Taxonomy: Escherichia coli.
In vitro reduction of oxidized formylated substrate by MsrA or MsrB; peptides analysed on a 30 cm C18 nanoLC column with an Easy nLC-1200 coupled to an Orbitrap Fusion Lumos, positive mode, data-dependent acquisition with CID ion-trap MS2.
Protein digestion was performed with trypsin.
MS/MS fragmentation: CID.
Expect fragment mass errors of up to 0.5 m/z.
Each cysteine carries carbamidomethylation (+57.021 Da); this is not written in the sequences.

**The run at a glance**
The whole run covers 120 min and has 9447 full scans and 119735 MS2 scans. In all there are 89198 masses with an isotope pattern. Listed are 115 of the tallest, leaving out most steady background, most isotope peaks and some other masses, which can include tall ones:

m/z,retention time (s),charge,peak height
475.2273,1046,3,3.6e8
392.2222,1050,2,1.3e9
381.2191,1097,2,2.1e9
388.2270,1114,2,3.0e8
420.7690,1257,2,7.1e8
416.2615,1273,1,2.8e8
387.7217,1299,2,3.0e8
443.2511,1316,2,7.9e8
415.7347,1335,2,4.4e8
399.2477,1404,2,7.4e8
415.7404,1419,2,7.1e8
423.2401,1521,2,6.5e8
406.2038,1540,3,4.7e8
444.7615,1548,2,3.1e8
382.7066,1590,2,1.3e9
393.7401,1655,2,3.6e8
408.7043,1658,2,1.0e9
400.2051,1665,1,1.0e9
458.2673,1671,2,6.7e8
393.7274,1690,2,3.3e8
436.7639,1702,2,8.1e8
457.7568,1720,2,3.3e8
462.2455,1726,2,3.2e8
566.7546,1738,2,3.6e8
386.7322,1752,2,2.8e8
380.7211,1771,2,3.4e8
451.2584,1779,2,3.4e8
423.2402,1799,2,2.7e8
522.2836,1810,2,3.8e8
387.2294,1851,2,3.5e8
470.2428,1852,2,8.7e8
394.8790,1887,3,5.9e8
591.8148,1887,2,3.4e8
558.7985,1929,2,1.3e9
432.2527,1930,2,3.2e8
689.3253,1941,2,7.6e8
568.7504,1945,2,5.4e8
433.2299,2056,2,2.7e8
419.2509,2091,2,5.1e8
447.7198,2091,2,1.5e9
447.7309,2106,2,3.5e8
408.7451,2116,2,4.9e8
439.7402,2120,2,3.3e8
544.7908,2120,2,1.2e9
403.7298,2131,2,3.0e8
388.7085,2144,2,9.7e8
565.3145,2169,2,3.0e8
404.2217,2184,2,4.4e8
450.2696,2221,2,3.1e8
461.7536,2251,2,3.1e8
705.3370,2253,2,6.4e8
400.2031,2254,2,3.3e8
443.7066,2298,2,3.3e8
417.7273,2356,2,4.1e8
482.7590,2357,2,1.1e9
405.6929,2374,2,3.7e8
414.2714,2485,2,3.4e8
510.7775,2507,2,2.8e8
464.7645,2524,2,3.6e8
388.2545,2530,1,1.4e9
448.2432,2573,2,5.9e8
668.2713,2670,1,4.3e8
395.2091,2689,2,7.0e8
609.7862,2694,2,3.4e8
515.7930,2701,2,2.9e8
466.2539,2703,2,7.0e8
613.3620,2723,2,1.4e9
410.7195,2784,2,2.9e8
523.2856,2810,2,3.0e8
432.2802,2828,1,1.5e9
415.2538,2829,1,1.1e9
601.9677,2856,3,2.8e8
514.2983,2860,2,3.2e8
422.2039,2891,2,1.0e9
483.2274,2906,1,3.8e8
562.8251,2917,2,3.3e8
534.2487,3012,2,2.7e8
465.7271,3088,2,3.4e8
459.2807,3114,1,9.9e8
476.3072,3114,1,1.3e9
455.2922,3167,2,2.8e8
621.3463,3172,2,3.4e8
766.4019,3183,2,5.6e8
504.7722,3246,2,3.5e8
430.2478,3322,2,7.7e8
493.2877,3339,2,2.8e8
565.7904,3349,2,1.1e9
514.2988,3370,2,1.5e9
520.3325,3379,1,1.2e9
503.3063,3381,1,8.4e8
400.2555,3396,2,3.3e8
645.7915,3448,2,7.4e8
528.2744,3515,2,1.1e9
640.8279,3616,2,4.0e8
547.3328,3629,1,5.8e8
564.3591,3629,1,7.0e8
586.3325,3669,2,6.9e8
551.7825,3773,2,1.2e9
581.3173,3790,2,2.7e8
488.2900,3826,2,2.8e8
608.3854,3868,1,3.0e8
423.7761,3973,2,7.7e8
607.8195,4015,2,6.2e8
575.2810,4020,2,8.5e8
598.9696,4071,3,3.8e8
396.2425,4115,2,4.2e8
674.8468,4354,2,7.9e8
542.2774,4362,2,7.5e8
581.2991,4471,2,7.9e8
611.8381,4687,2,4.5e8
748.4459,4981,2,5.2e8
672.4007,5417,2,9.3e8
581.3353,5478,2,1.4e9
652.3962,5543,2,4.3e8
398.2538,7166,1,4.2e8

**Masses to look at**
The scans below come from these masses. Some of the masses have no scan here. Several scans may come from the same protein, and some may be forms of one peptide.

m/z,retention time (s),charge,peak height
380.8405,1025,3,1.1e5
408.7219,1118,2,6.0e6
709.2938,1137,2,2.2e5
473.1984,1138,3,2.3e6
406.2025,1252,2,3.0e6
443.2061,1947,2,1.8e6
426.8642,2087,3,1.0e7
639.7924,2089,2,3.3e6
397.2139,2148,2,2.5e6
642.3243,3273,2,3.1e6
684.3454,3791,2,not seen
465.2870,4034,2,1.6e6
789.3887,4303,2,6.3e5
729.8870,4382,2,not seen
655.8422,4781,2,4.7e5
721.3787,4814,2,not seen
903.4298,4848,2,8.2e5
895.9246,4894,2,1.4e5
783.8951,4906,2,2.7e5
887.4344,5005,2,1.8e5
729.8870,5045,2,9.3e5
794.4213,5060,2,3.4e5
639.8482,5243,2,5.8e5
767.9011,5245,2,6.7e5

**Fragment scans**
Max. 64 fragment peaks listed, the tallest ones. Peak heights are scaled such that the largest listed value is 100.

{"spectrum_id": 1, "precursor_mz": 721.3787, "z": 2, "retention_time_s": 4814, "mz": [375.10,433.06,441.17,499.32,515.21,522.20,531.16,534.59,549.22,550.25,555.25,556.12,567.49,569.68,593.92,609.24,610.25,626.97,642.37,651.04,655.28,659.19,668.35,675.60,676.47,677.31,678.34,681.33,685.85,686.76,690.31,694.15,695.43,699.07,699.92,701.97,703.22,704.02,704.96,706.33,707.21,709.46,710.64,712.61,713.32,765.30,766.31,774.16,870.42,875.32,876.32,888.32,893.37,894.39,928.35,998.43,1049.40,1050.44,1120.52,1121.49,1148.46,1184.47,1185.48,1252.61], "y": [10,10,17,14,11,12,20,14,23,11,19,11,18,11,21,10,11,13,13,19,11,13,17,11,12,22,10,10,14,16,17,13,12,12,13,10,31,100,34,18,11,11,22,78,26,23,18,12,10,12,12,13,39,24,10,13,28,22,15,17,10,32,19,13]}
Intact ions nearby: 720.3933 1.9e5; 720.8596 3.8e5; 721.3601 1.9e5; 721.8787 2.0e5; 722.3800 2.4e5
Possible sequences:
1. TGYAGVQNPLFFK - 99%
Protein: NAD(P) transhydrogenase subunit beta (pntB, P0AB69)
Peak labels: 375.10 is b4-H2O+ | 441.17 is y3+ | 531.16 is b6-H2O+ | 549.22 is b6+ | 550.25 is b6+ M+1 | 642.37 is y11++ | 659.19 is b7-H2O+ | 677.31 is b7+ | 678.34 is b7+ M+1 | 712.61 is p-H2O++ | 765.30 is y6+ | 774.16 is b8-NH3+ | 876.32 is y7-NH3+ | 888.32 is b9+ | 893.37 is y7+ | 894.39 is y7+ M+1 | 1049.40 is y9+ | 1050.44 is y9+ M+1 | 1120.52 is y10+ | 1148.46 is b11+

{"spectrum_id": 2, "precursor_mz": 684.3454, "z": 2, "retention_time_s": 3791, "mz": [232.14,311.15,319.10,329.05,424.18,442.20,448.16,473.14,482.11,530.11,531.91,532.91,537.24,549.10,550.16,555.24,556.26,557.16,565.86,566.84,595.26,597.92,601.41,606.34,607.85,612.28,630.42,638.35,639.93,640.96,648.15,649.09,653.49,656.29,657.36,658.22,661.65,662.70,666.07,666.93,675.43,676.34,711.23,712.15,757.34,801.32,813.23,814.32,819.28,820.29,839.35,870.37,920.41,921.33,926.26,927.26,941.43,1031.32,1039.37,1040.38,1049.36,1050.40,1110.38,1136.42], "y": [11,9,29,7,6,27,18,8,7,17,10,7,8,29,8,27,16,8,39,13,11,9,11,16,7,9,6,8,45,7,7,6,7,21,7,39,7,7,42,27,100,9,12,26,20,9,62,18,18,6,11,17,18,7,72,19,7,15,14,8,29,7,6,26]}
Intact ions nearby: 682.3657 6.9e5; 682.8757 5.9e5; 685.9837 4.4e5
Possible sequences:
1. GVTAIITM(diox)TESGR - 90%
Protein: Pyruvate kinase II (pykA, P21599)
Peak labels: 232.14 is y2+ | 311.15 is b4-H2O+ | 319.10 is y3+ | 329.05 is b4+ | 424.18 is b5-H2O+ | 442.20 is b5+ | 448.16 is y4+ | 537.24 is b6-H2O+ | 549.10 is y5+ | 550.16 is y5+ M+1 | 555.24 is b6+ | 606.34 is y11++ | 638.35 is b7-H2O+ | 656.29 is b7+ | 657.36 is b7+ M+1 | 675.43 is p-H2O++ | 712.15 is y6+ | 801.32 is b8-H2O+ | 813.23 is y7+ | 814.32 is y7+ M+1 | 819.28 is b8+ | 820.29 is b8+ M+1 | 920.41 is b9+ | 921.33 is b9+ M+1 | 926.26 is y8+ | 927.26 is y8+ M+1 | 1031.32 is b10-H2O+ | 1039.37 is y9+ | 1040.38 is y9+ M+1 | 1049.36 is b10+ | 1050.40 is b10+ M+1 | 1110.38 is y10+ | 1136.42 is b11+

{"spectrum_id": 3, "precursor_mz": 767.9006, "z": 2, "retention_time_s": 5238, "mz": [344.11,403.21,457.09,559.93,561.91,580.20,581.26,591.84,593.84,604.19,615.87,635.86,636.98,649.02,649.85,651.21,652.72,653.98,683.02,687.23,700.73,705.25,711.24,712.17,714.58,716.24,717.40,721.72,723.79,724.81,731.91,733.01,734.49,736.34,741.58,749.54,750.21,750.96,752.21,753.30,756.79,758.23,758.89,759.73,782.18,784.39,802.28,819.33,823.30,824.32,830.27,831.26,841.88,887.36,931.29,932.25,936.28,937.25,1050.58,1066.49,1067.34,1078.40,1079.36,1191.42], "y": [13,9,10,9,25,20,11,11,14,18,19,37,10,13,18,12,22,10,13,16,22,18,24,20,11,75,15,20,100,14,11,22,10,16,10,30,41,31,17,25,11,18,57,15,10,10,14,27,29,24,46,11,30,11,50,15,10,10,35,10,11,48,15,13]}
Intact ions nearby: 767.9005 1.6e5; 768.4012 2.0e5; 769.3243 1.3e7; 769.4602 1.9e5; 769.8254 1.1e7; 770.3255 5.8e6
Possible sequences:
1. VMLLFTNPTDVER - 99%
Protein: PTS system mannose-specific EIIAB component (manX, P69799)
Peak labels: 344.11 is b3+ | 403.21 is y3+ | 457.09 is b4+ or y8-H2O++ | 604.19 is b5+ | 652.72 is y11++ | 687.23 is b6-H2O+ | 705.25 is b6+ | 716.24 is y6+ | 717.40 is y6+ M+1 | 758.89 is p-H2O++ | 802.28 is b7-NH3+ | 819.33 is b7+ | 830.27 is y7+ | 831.26 is y7+ M+1 | 931.29 is y8+ | 932.25 is y8+ M+1 | 1078.40 is y9+ | 1079.36 is y9+ M+1 | 1191.42 is y10+

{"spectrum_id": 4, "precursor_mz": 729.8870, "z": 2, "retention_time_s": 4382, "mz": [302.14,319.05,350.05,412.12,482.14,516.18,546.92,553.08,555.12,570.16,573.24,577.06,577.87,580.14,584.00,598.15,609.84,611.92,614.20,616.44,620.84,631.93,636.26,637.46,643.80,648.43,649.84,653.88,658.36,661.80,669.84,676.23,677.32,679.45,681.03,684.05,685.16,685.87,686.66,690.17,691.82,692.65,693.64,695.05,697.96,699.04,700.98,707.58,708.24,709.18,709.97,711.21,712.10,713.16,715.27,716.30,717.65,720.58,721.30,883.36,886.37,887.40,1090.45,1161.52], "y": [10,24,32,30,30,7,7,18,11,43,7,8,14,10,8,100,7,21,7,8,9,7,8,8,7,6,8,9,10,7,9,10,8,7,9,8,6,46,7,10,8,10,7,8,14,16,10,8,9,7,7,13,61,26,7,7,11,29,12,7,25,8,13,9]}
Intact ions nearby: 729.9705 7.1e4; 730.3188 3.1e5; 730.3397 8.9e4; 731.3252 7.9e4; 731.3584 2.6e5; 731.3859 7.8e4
Possible sequences:
1. SPIAGM(ox)PVLEVW(ox)K - 35%
Protein: NAD(P) transhydrogenase subunit beta (pntB, P0AB69), if the peptide is right
Peak labels: 555.12 is b6-H2O+ | 573.24 is b6+ | 690.17 is y5+ | 886.37 is y7+ | 887.40 is y7+ M+1 | 1090.45 is y9+ | 1161.52 is y10+

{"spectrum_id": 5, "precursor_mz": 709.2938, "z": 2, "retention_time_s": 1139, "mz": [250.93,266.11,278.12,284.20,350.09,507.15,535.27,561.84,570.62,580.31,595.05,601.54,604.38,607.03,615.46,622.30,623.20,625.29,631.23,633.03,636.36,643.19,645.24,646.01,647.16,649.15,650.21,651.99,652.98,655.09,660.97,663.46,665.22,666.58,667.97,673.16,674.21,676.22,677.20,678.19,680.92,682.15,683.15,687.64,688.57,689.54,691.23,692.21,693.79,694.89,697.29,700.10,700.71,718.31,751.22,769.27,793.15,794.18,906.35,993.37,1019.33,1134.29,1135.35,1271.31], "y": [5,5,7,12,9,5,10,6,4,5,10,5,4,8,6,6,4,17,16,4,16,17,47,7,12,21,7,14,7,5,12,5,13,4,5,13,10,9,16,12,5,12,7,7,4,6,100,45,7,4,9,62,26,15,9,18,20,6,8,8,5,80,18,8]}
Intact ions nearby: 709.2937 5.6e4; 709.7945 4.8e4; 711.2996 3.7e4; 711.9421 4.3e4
Possible sequences:
1. M(diox)NFSHGSPEDHK - 85%
Protein: Pyruvate kinase II (pykA, P21599)
Peak labels: 266.11 is y2-H2O+ | 278.12 is b2+ | 284.20 is y2+ | 570.62 is y10++ | 625.29 is y5+ | 631.23 is b5-H2O+ | 636.36 is b11++ | 649.15 is b5+ | 650.21 is b5+ M+1 | 700.10 is p-H2O++ | 751.22 is y7-H2O+ | 769.27 is y7+ | 793.15 is b7+ | 794.18 is b7+ M+1 | 906.35 is y8+ | 993.37 is y9+ | 1019.33 is b9+ | 1134.29 is b10+ | 1135.35 is b10+ M+1 | 1271.31 is b11+

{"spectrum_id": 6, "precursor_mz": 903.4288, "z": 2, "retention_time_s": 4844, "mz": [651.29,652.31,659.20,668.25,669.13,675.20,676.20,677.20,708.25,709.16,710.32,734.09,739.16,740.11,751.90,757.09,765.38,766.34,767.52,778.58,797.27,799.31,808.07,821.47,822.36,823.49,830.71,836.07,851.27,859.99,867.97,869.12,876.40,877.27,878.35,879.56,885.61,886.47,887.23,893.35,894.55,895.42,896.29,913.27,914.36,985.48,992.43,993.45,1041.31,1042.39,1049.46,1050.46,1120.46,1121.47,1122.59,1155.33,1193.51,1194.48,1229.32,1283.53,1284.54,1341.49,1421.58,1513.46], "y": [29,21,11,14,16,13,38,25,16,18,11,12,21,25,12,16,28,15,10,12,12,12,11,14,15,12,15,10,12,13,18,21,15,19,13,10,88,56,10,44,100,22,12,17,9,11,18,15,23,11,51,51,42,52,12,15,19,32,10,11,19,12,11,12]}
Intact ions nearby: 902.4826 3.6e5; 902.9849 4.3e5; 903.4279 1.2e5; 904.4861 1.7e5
Compared with scan 1, this peptide measures about 364.10 Da heavier. The peaks in common include scan 1's y6+, y7+, y9+ and y10+. Shifted by that mass: that scan's b6+ to 913.27 (b9+ here), b7+ to 1041.31 (b10+ here).
Possible sequences:
1. SM(diox)NTGYAGVQNPLFFK - 85%
Protein: NAD(P) transhydrogenase subunit beta (pntB, P0AB69)
Peak labels: 651.29 is y5+ | 669.13 is b6-NH3+ | 739.16 is b7-H2O+ | 740.11 is b7-NH3+ | 757.09 is b7+ | 765.38 is y6+ | 766.34 is y6+ M+1 | 859.99 is y15++ | 876.40 is y7-NH3+ | 893.35 is y7+ | 894.55 is p-H2O++ | 913.27 is b9+ | 914.36 is b9+ M+1 | 992.43 is y8+ | 1041.31 is b10+ | 1042.39 is b10+ M+1 | 1049.46 is y9+ | 1120.46 is y10+ | 1155.33 is b11+ | 1283.53 is y11+

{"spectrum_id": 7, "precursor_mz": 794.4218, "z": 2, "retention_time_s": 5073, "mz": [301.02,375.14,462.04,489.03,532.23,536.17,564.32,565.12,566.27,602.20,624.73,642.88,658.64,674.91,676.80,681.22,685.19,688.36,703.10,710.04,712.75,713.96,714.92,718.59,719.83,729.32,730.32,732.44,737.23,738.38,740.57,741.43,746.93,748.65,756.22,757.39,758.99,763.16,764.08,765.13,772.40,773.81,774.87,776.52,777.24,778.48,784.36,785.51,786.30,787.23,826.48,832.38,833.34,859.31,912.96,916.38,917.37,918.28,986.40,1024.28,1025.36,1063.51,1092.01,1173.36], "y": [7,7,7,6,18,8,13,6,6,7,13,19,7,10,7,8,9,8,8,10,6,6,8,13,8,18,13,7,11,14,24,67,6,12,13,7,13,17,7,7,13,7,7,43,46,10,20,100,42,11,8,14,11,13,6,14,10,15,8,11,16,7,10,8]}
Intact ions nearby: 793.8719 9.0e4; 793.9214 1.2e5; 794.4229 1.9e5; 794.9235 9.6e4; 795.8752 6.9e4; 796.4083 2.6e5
Possible sequences:
1. (+26)-VFTEVTVGGPLSNNK - 90%
Protein: Pyruvate kinase II (pykA, P21599)
Peak labels: 375.14 is y3+ | 462.04 is y4+ | 602.20 is b5+ | 685.19 is b6-H2O+ | 703.10 is b6+ | 729.32 is y7+ | 784.36 is b7-H2O+ | 785.51 is p-H2O++ | 859.31 is b8+ | 916.38 is b9+ | 917.37 is b9+ M+1 | 986.40 is y10+

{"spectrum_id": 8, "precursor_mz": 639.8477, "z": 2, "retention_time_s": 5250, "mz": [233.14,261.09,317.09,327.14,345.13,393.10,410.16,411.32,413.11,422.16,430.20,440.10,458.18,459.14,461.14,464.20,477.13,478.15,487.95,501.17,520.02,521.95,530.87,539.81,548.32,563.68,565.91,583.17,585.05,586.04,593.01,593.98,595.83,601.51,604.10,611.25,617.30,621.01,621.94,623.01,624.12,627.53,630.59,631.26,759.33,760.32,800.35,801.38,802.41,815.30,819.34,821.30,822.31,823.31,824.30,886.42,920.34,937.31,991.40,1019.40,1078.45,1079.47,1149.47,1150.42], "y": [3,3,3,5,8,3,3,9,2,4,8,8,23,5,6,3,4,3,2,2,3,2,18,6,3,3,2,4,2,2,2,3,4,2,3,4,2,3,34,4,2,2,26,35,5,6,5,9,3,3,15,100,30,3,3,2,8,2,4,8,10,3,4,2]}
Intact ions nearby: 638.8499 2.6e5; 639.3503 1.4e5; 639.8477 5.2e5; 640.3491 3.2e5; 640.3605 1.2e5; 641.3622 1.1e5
Possible sequences:
1. ISSGLPIFAMSR - 99%
Protein: Pyruvate kinase II (pykA, P21599)
Peak labels: 317.09 is a4+ | 327.14 is b4-H2O+ | 345.13 is b4+ | 393.10 is y3+ | 411.32 is y7++ | 430.20 is a5+ | 440.10 is b5-H2O+ | 458.18 is b5+ | 459.14 is b5+ M+1 | 464.20 is y4+ | 530.87 is y10-H2O++ | 611.25 is y5+ | 631.26 is p-H2O++ | 815.30 is b8+ | 821.30 is y7+ | 822.31 is y7+ M+1 | 886.42 is b9+ | 991.40 is y9+ | 1078.45 is y10+ | 1079.47 is y10+ M+1

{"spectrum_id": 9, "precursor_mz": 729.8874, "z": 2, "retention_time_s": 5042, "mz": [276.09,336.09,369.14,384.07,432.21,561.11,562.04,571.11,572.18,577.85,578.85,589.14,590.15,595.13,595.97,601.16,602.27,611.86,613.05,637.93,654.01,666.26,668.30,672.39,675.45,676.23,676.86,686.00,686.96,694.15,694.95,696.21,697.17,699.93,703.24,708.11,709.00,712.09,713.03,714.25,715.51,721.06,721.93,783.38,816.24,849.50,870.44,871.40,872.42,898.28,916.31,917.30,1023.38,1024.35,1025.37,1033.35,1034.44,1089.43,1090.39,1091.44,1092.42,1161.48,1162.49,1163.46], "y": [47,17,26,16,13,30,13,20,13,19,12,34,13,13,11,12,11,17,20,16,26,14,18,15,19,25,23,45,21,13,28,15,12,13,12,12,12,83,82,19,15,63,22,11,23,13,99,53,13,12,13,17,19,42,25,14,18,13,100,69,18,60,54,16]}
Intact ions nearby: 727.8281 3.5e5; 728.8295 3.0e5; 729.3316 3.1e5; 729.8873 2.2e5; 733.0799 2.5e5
Possible sequences:
1. SPIAGM(diox)PVLEVWK - 90%
Protein: NAD(P) transhydrogenase subunit beta (pntB, P0AB69)
Peak labels: 369.14 is b4+ | 432.21 is y3+ | 561.11 is y4+ | 562.04 is y4+ M+1 | 571.11 is b6-H2O+ | 589.14 is b6+ | 590.15 is b6+ M+1 | 637.93 is y11++ | 721.06 is p-H2O++ | 870.44 is y7+ | 871.40 is y7+ M+1 | 898.28 is b9+ | 1033.35 is y8+ | 1090.39 is y9+ | 1091.44 is y9+ M+1 | 1161.48 is y10+ | 1162.49 is y10+ M+1

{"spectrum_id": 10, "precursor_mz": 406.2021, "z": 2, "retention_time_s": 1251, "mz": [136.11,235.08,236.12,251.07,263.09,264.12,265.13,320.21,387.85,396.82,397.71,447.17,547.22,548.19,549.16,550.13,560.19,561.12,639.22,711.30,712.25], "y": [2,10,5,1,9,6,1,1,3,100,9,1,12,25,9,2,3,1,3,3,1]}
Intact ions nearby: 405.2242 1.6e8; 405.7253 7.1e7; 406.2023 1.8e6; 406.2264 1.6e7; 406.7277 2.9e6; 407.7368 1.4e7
Possible sequences:
1. TALM(diox)TSR - 40%
Protein: Pyruvate kinase II (pykA, P21599), if the peptide is right
Peak labels: 396.82 is p-H2O++ | 639.22 is y5+

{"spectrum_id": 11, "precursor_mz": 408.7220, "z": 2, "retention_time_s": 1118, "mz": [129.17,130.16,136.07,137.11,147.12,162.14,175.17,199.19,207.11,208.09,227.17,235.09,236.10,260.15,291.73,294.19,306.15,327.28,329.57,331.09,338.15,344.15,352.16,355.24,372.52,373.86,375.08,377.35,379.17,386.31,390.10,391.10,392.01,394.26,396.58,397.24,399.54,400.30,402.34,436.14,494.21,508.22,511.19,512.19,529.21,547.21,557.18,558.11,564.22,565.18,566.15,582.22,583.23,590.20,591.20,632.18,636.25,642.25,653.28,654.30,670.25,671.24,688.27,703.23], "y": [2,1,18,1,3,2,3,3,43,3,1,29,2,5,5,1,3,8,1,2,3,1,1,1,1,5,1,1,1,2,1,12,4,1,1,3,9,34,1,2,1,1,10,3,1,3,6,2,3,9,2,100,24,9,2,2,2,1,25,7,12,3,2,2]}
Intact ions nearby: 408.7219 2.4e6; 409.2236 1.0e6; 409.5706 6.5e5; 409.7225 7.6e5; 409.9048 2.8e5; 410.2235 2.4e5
Possible sequences:
1. YAANHLK - 99%
Protein: Pyruvate kinase II (pykA, P21599)
Peak labels: 147.12 is y1+ | 207.11 is a2+ | 235.09 is b2+ | 260.15 is y2+ | 291.73 is y5++ | 306.15 is b3+ | 397.24 is y3+ | 399.54 is p-H2O++ | 511.19 is y4+ | 512.19 is y4+ M+1 | 557.18 is b5+ | 558.11 is b5+ M+1 | 565.18 is y5-NH3+ | 566.15 is y5-NH3+ M+1 | 582.22 is y5+ | 583.23 is y5+ M+1 | 653.28 is y6+ | 654.30 is y6+ M+1 | 670.25 is b6+ | 671.24 is b6+ M+1

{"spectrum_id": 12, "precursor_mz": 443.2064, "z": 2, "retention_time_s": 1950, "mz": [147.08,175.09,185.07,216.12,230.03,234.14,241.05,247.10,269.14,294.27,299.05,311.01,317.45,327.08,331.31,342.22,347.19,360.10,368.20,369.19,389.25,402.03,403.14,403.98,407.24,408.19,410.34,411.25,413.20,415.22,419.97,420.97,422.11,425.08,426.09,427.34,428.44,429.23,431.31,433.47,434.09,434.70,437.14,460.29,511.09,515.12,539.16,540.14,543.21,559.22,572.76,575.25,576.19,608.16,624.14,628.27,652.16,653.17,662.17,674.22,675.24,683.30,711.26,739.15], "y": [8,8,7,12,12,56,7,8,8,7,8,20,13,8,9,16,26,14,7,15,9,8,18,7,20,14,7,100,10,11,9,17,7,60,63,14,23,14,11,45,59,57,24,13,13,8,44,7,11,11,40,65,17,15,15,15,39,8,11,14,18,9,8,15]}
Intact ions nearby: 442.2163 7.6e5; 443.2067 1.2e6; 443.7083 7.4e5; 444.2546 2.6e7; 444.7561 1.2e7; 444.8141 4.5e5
Possible sequences:
1. M(ox)M(diox)DLISK - 90%
Protein: PTS system mannose-specific EIIAB component (manX, P69799)
Peak labels: 147.08 is y1+ | 216.12 is y2-H2O+ | 234.14 is y2+ | 311.01 is b2+ | 347.19 is y3+ | 426.09 is b3+ | 434.09 is p-H2O++ | 460.29 is y4+ | 539.16 is b4+ | 540.14 is b4+ M+1 | 575.25 is y5+ | 576.19 is y5+ M+1 | 652.16 is b5+ | 653.17 is b5+ M+1 | 711.26 is a6+

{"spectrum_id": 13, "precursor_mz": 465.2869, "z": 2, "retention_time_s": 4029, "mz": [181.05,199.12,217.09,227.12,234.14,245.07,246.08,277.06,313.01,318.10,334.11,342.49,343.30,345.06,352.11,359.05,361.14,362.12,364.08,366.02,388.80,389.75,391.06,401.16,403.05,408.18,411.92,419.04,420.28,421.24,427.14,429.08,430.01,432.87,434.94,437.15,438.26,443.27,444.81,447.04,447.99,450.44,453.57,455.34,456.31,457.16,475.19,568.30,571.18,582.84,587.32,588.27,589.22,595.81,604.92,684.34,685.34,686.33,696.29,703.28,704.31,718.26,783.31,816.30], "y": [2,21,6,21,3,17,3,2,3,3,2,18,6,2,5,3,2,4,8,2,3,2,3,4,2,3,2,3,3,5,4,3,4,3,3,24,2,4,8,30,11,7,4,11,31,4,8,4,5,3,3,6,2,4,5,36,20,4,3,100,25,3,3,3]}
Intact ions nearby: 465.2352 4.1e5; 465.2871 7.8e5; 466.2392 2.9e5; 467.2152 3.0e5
Possible sequences:
1. LIDLLQSK - 99%
Protein: Uncharacterized protein YahJ (yahJ, P77554)
Peak labels: 199.12 is a2+ | 217.09 is y2-NH3+ | 227.12 is b2+ | 234.14 is y2+ | 345.06 is y3-NH3+ | 362.12 is y3+ | 437.15 is b4-H2O+ | 438.26 is b4-H2O+ M+1 | 455.34 is b4+ | 456.31 is p-H2O++ | 475.19 is y4+ | 568.30 is b5+ | 588.27 is y5+ | 589.22 is y5+ M+1 | 696.29 is b6+ | 703.28 is y6+ | 704.31 is y6+ M+1 | 783.31 is b7+

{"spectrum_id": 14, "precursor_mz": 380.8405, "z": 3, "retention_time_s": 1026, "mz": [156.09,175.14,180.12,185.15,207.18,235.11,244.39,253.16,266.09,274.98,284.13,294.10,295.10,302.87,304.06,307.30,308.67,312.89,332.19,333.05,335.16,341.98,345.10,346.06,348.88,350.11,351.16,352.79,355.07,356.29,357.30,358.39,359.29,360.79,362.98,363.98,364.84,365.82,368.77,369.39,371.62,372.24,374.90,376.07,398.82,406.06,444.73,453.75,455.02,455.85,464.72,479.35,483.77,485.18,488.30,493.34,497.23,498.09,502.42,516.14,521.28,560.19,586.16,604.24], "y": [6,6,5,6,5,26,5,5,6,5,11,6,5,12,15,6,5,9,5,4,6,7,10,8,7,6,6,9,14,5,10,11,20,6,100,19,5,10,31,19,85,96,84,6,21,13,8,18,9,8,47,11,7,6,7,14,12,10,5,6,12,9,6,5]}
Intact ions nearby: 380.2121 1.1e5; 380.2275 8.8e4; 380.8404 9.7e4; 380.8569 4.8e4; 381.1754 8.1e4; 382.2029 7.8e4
Compared with scan 5, the neutral mass is about 277.07 Da lighter. The peaks in common include that scan's y2+. Moved by the same mass: that scan's b5+ to 372.24 (b3+ here), b7+ to 516.14 (b5+ here).
Possible sequences:
1. FSHGSPEDHK - 99%
Protein: Pyruvate kinase II (pykA, P21599)
Peak labels: 207.18 is a2+ | 235.11 is b2+ | 284.13 is y2+ | 371.62 is b7++ | 372.24 is b3+ | 374.90 is p-H2O+++ | 453.75 is y8++ | 497.23 is y9++ | 516.14 is b5+

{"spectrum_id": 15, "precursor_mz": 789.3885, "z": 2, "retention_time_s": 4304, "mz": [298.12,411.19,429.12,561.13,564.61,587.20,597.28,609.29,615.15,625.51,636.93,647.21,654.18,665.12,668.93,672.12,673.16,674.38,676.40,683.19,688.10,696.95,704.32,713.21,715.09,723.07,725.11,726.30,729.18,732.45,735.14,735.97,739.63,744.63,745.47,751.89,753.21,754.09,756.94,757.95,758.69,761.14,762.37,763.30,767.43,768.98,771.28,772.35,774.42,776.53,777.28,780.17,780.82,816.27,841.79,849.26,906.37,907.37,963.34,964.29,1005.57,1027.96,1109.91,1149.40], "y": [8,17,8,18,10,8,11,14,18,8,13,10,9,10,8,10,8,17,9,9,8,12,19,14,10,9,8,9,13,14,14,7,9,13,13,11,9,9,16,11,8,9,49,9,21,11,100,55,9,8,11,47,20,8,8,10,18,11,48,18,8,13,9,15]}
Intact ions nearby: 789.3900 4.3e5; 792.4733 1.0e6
Possible sequences:
1. LVDTWGGSPFNAASR - 99%
Protein: PTS system mannose-specific EIIAB component (manX, P69799)
Peak labels: 411.19 is b4-H2O+ | 429.12 is b4+ | 587.20 is a5+ | 597.28 is b5-H2O+ | 615.15 is b5+ | 647.21 is y6-H2O+ | 654.18 is b6-H2O+ | 665.12 is y6+ | 672.12 is b6+ | 683.19 is y13++ | 729.18 is b7+ | 762.37 is y7+ | 763.30 is y7+ M+1 | 780.17 is p-H2O++ | 816.27 is b8+ | 849.26 is y8+ | 906.37 is y9+ | 907.37 is y9+ M+1 | 963.34 is y10+ | 964.29 is y10+ M+1 | 1149.40 is y11+

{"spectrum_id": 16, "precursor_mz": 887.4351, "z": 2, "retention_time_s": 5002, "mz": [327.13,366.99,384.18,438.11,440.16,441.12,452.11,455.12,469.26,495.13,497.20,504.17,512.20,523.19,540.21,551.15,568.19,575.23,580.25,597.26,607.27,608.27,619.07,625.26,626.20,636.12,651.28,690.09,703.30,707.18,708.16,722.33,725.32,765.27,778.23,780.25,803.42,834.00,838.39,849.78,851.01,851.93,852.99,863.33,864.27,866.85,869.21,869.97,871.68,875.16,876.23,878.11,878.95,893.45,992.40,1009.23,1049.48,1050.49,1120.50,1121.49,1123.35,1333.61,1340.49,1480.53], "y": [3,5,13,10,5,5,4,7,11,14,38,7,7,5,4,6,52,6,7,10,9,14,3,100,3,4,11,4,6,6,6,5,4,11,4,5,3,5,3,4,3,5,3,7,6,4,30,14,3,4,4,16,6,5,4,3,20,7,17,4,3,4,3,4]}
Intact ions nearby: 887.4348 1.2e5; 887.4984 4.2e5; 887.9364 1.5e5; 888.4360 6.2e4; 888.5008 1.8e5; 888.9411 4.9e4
Compared with scan 6, the neutral mass is about 31.99 Da lighter. Shared peaks include scan 6's y5+, y6+, y7+, y9+ and y10+. Shifted by that mass: scan 6's b7+ to 725.32, b10+ to 1009.23, b11+ to 1123.35.
Possible sequences:
1. SMNTGYAGVQNPLFFK - 99%
Protein: NAD(P) transhydrogenase subunit beta (pntB, P0AB69)
Peak labels: 441.12 is y3+ | 497.20 is y8++ | 636.12 is b6-H2O+ | 651.28 is y5+ | 707.18 is b7-H2O+ | 708.16 is b7-NH3+ | 725.32 is b7+ | 765.27 is y6+ | 863.33 is b9-H2O+ | 878.11 is p-H2O++ | 893.45 is y7+ | 1009.23 is b10+ | 1049.48 is y9+ | 1050.49 is y9+ M+1 | 1120.50 is y10+ | 1121.49 is y10+ M+1 | 1123.35 is b11+ | 1333.61 is b13+ | 1340.49 is y12+ | 1480.53 is b14+

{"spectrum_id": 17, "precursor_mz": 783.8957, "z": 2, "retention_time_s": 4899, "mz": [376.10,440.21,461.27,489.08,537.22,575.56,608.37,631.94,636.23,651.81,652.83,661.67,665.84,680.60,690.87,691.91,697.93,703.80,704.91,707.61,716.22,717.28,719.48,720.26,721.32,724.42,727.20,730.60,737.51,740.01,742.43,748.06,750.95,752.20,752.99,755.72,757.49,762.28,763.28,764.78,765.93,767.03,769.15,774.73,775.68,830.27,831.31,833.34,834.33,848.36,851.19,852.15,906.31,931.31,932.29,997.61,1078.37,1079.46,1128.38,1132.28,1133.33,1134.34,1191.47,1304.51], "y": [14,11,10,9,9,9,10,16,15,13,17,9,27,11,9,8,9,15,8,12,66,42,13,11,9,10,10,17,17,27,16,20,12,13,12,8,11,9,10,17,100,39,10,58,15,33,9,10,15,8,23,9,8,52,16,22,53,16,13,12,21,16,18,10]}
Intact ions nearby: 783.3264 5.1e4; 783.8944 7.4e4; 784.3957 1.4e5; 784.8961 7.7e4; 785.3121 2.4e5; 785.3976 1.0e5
Against scan 3, the neutral mass is about 31.99 Da heavier. The peaks in common include scan 3's y6+, y7+, y8+, y9+, y10+ and y11++. Moved by the same mass: scan 3's b3+ to 376.10, b5+ to 636.23.
Possible sequences:
1. VM(diox)LLFTNPTDVER - 85%
Protein: PTS system mannose-specific EIIAB component (manX, P69799)
Peak labels: 376.10 is b3+ | 489.08 is b4+ | 636.23 is b5+ | 652.83 is y11++ | 716.22 is y6+ | 774.73 is p-H2O++ | 830.27 is y7+ | 831.31 is y7+ M+1 | 833.34 is b7-H2O+ | 834.33 is b7-NH3+ | 931.31 is y8+ | 932.29 is y8+ M+1 | 1078.37 is y9+ | 1079.46 is y9+ M+1 | 1191.47 is y10+ | 1304.51 is y11+

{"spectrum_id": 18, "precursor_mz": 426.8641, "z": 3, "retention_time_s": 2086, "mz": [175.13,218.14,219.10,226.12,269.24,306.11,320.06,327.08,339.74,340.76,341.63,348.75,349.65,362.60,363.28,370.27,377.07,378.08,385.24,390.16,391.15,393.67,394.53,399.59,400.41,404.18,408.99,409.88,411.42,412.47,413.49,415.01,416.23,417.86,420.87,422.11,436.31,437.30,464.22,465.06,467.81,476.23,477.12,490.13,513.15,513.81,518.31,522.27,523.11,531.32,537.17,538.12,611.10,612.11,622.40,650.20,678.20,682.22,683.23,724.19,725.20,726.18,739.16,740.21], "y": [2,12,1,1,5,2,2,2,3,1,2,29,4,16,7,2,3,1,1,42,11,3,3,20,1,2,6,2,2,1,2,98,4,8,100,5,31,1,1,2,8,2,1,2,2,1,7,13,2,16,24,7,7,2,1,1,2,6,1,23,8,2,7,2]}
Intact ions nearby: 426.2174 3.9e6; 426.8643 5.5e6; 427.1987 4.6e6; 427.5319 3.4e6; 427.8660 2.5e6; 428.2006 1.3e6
Possible sequences:
1. ENTHM(ox)LFGDAK - 99%
Protein: NAD(P) transhydrogenase subunit beta (pntB, P0AB69)
Peak labels: 218.14 is y2+ | 269.24 is y5++ | 362.60 is b6-H2O++ | 390.16 is y4+ | 391.15 is y4+ M+1 | 399.59 is y7++ | 420.87 is p-H2O+++ | 436.31 is b7-H2O++ | 467.81 is y8++ | 518.31 is y9++ | 522.27 is b9-H2O++ | 531.32 is b9++ | 537.17 is y5+ | 538.12 is y5+ M+1 | 724.19 is b6-H2O+ | 725.20 is b6-H2O+ M+1

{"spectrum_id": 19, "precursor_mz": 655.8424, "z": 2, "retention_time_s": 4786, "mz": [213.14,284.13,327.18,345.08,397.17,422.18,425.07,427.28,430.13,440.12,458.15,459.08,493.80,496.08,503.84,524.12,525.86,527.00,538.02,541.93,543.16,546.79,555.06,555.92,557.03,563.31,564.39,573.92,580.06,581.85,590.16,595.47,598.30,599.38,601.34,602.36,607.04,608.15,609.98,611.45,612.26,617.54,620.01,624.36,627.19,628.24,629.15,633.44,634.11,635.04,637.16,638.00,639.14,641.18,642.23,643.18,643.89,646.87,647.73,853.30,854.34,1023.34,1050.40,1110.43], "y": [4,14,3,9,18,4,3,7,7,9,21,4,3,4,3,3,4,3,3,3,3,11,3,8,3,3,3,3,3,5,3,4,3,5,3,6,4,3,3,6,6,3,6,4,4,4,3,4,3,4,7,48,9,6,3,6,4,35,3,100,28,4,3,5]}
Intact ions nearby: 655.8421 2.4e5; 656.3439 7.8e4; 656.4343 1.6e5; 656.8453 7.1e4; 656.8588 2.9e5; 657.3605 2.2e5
Compared with scan 8, the neutral mass is about 31.99 Da heavier. The peaks in common include that scan's b4+ and b5+. Moved by the same mass: that scan's y3+ to 425.07, y4+ to 496.08, y5+ to 643.18, y7+ to 853.30, y9+ to 1023.34.
Possible sequences:
1. ISSGLPIFAM(diox)SR - 90%
Protein: Pyruvate kinase II (pykA, P21599)
Peak labels: 345.08 is b4+ | 425.07 is y3+ | 430.13 is a5+ | 440.12 is b5-H2O+ | 458.15 is b5+ | 459.08 is b5+ M+1 | 496.08 is y4+ | 546.79 is y10-H2O++ | 555.92 is y10++ | 643.18 is y5+ | 646.87 is p-H2O++ | 853.30 is y7+ | 854.34 is y7+ M+1 | 1023.34 is y9+ | 1110.43 is y10+

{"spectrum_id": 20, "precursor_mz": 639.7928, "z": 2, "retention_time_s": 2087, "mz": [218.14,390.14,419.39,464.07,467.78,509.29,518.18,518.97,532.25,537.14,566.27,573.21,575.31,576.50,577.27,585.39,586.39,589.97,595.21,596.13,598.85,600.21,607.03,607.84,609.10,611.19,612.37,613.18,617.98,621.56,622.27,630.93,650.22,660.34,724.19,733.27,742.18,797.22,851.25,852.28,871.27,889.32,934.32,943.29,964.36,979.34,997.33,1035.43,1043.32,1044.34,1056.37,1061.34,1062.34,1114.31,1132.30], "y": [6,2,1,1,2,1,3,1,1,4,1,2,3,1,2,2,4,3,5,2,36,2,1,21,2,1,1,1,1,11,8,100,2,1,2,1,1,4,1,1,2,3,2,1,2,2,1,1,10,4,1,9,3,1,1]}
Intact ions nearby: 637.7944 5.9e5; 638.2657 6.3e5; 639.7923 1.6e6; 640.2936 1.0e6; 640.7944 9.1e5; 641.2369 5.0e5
The same neutral mass as scan 18, at another charge and at about the same time. The peaks in common include scan 18's y2+, y4+, y5+ and y9++.
Possible sequences:
1. ENTHM(ox)LFGDAK - 99%
Protein: NAD(P) transhydrogenase subunit beta (pntB, P0AB69)
Peak labels: 218.14 is y2+ | 390.14 is y4+ | 518.18 is y9++ | 537.14 is y5+ | 575.31 is y10++ | 630.93 is p-H2O++ | 650.22 is y6+ | 797.22 is y7+ | 889.32 is b7+ | 934.32 is y8+ | 1043.32 is b9-H2O+ | 1061.34 is b9+ | 1062.34 is b9+ M+1

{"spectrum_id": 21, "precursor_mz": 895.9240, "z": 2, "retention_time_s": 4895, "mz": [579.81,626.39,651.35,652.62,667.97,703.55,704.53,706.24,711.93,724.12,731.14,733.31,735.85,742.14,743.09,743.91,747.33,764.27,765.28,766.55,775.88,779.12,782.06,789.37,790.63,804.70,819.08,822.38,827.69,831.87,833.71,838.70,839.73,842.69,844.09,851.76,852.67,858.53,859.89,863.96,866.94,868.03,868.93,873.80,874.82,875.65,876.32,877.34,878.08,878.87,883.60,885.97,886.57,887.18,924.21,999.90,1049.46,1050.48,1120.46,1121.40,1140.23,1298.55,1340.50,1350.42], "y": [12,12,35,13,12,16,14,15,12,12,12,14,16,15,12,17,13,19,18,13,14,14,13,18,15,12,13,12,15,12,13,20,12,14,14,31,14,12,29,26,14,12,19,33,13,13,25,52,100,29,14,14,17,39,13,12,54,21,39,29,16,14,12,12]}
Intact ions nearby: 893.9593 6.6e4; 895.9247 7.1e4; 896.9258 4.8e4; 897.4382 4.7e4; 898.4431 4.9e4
Relative to scan 16, the neutral mass is about 16.98 Da heavier. The peaks in common include scan 16's y5+, y6+, y9+, y10+ and y12+. Shifted by that mass: scan 16's b7+ to 742.14, b13+ to 1350.42.
Possible sequences:
1. SM(ox)N(deam)TGYAGVQNPLFFK - 95%
Protein: NAD(P) transhydrogenase subunit beta (pntB, P0AB69)
Peak labels: 651.35 is y5+ | 724.12 is b7-H2O+ | 742.14 is b7+ | 747.33 is y6-H2O+ | 765.28 is y6+ | 876.32 is y7-NH3+ | 887.18 is p-H2O++ | 1049.46 is y9+ | 1050.48 is y9+ M+1 | 1120.46 is y10+ | 1121.40 is y10+ M+1 | 1340.50 is y12+ | 1350.42 is b13+

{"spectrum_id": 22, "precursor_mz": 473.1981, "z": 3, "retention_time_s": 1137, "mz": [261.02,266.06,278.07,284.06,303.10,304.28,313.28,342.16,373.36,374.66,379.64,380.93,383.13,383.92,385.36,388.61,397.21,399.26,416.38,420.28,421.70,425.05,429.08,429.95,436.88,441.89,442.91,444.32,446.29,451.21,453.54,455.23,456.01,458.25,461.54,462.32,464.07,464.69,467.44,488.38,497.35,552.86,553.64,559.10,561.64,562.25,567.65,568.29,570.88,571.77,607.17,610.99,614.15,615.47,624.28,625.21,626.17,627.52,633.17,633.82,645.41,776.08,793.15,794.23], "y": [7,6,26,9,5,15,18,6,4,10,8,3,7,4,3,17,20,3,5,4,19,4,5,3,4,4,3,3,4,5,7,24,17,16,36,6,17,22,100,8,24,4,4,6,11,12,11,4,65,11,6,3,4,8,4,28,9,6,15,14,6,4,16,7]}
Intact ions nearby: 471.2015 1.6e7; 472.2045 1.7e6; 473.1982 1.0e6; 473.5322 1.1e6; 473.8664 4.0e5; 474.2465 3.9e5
The same neutral mass as scan 5, at another charge and at about the same time. Shared peaks include scan 5's b2+, b7+, y2+, y5+ and y10++.
Possible sequences:
1. M(diox)NFSHGSPEDHK - 90%
Protein: Pyruvate kinase II (pykA, P21599)
Peak labels: 278.07 is b2+ | 284.06 is y2+ | 313.28 is y5++ | 397.21 is b7++ or a3+ | 399.26 is y3+ | 425.05 is b3+ | 467.44 is p-H2O+++ | 497.35 is y9++ | 567.65 is b10++ | 570.88 is y10++ | 625.21 is y5+ | 626.17 is y5+ M+1 | 793.15 is b7+ | 794.23 is b7+ M+1

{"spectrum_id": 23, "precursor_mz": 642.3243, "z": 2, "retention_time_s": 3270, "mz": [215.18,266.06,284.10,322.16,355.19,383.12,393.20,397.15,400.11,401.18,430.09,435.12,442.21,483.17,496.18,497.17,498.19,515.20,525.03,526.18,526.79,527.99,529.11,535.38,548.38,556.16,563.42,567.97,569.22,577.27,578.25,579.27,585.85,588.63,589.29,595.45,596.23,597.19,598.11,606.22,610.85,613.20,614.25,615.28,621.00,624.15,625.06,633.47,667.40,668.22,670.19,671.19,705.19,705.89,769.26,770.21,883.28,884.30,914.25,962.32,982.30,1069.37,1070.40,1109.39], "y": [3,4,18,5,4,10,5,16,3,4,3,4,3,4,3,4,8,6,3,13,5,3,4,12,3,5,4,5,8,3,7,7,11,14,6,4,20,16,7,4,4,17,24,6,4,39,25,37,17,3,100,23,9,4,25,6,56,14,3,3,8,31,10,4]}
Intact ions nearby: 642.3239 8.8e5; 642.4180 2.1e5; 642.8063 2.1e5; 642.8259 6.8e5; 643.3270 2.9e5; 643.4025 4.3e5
Possible sequences:
1. ITSVNVGGM(diox)AFR - 90%
Protein: PTS system mannose-specific EIIAB component (manX, P69799)
Peak labels: 215.18 is b2+ | 284.10 is b3-H2O+ | 322.16 is y2+ | 383.12 is b4-H2O+ | 393.20 is y3+ | 401.18 is b4+ | 442.21 is y8++ | 497.17 is b5-H2O+ | 498.19 is b5-NH3+ | 515.20 is b5+ | 526.18 is y10-H2O++ | 535.38 is y10++ | 556.16 is y4+ | 585.85 is y11++ | 596.23 is b6-H2O+ | 613.20 is y5+ | 614.25 is b6+ | 615.28 is b6+ M+1 | 633.47 is p-H2O++ | 670.19 is y6+ | 769.26 is y7+ | 770.21 is y7+ M+1 | 883.28 is y8+ | 884.30 is y8+ M+1 | 962.32 is b10+ | 982.30 is y9+ | 1069.37 is y10+ | 1070.40 is y10+ M+1 | 1109.39 is b11+

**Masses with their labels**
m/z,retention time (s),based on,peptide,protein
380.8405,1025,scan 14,FSHGSPEDHK,pykA
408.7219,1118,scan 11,YAANHLK,pykA
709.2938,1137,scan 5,M(diox)NFSHGSPEDHK,pykA
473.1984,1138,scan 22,M(diox)NFSHGSPEDHK,pykA
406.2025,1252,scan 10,TALM(diox)TSR (only a guess),"pykA, if the peptide is right"
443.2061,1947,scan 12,M(ox)M(diox)DLISK,manX
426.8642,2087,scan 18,ENTHM(ox)LFGDAK,pntB
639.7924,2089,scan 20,ENTHM(ox)LFGDAK,pntB
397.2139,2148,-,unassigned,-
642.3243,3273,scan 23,ITSVNVGGM(diox)AFR,manX
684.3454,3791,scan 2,GVTAIITM(diox)TESGR,pykA
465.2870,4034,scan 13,LIDLLQSK,yahJ
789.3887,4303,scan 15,LVDTWGGSPFNAASR,manX
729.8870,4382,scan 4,SPIAGM(ox)PVLEVW(ox)K (only a guess),"pntB, if the peptide is right"
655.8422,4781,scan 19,ISSGLPIFAM(diox)SR,pykA
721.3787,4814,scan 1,TGYAGVQNPLFFK,pntB
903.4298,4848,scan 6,SM(diox)NTGYAGVQNPLFFK,pntB
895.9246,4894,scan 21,SM(ox)N(deam)TGYAGVQNPLFFK,pntB
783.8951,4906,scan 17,VM(diox)LLFTNPTDVER,manX
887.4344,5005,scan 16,SMNTGYAGVQNPLFFK,pntB
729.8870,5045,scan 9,SPIAGM(diox)PVLEVWK,pntB
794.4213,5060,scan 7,(+26)-VFTEVTVGGPLSNNK,pykA
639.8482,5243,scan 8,ISSGLPIFAMSR,pykA
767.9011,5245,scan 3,VMLLFTNPTDVER,manX

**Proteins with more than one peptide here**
- Scans 1, 6, 9, 16, 18, 20 and 21: 4 peptides of NAD(P) transhydrogenase subunit beta (pntB, P0AB69). These scans cover residues 404-416 and 426-452 of its 462 residues. Scan 4 may belong here too.
- Scans 2, 5, 7, 8, 11, 14, 19 and 22: 6 peptides of Pyruvate kinase II (pykA, P21599). These scans cover residues 37-48, 146-160, 371-390 and 398-409 of its 480 residues. Scan 10 may belong here too.
- Scans 3, 12, 15, 17 and 23: 4 peptides of PTS system mannose-specific EIIAB component (manX, P69799). These scans cover residues 65-79, 240-252, 260-271 and 314-320 of its 323 residues.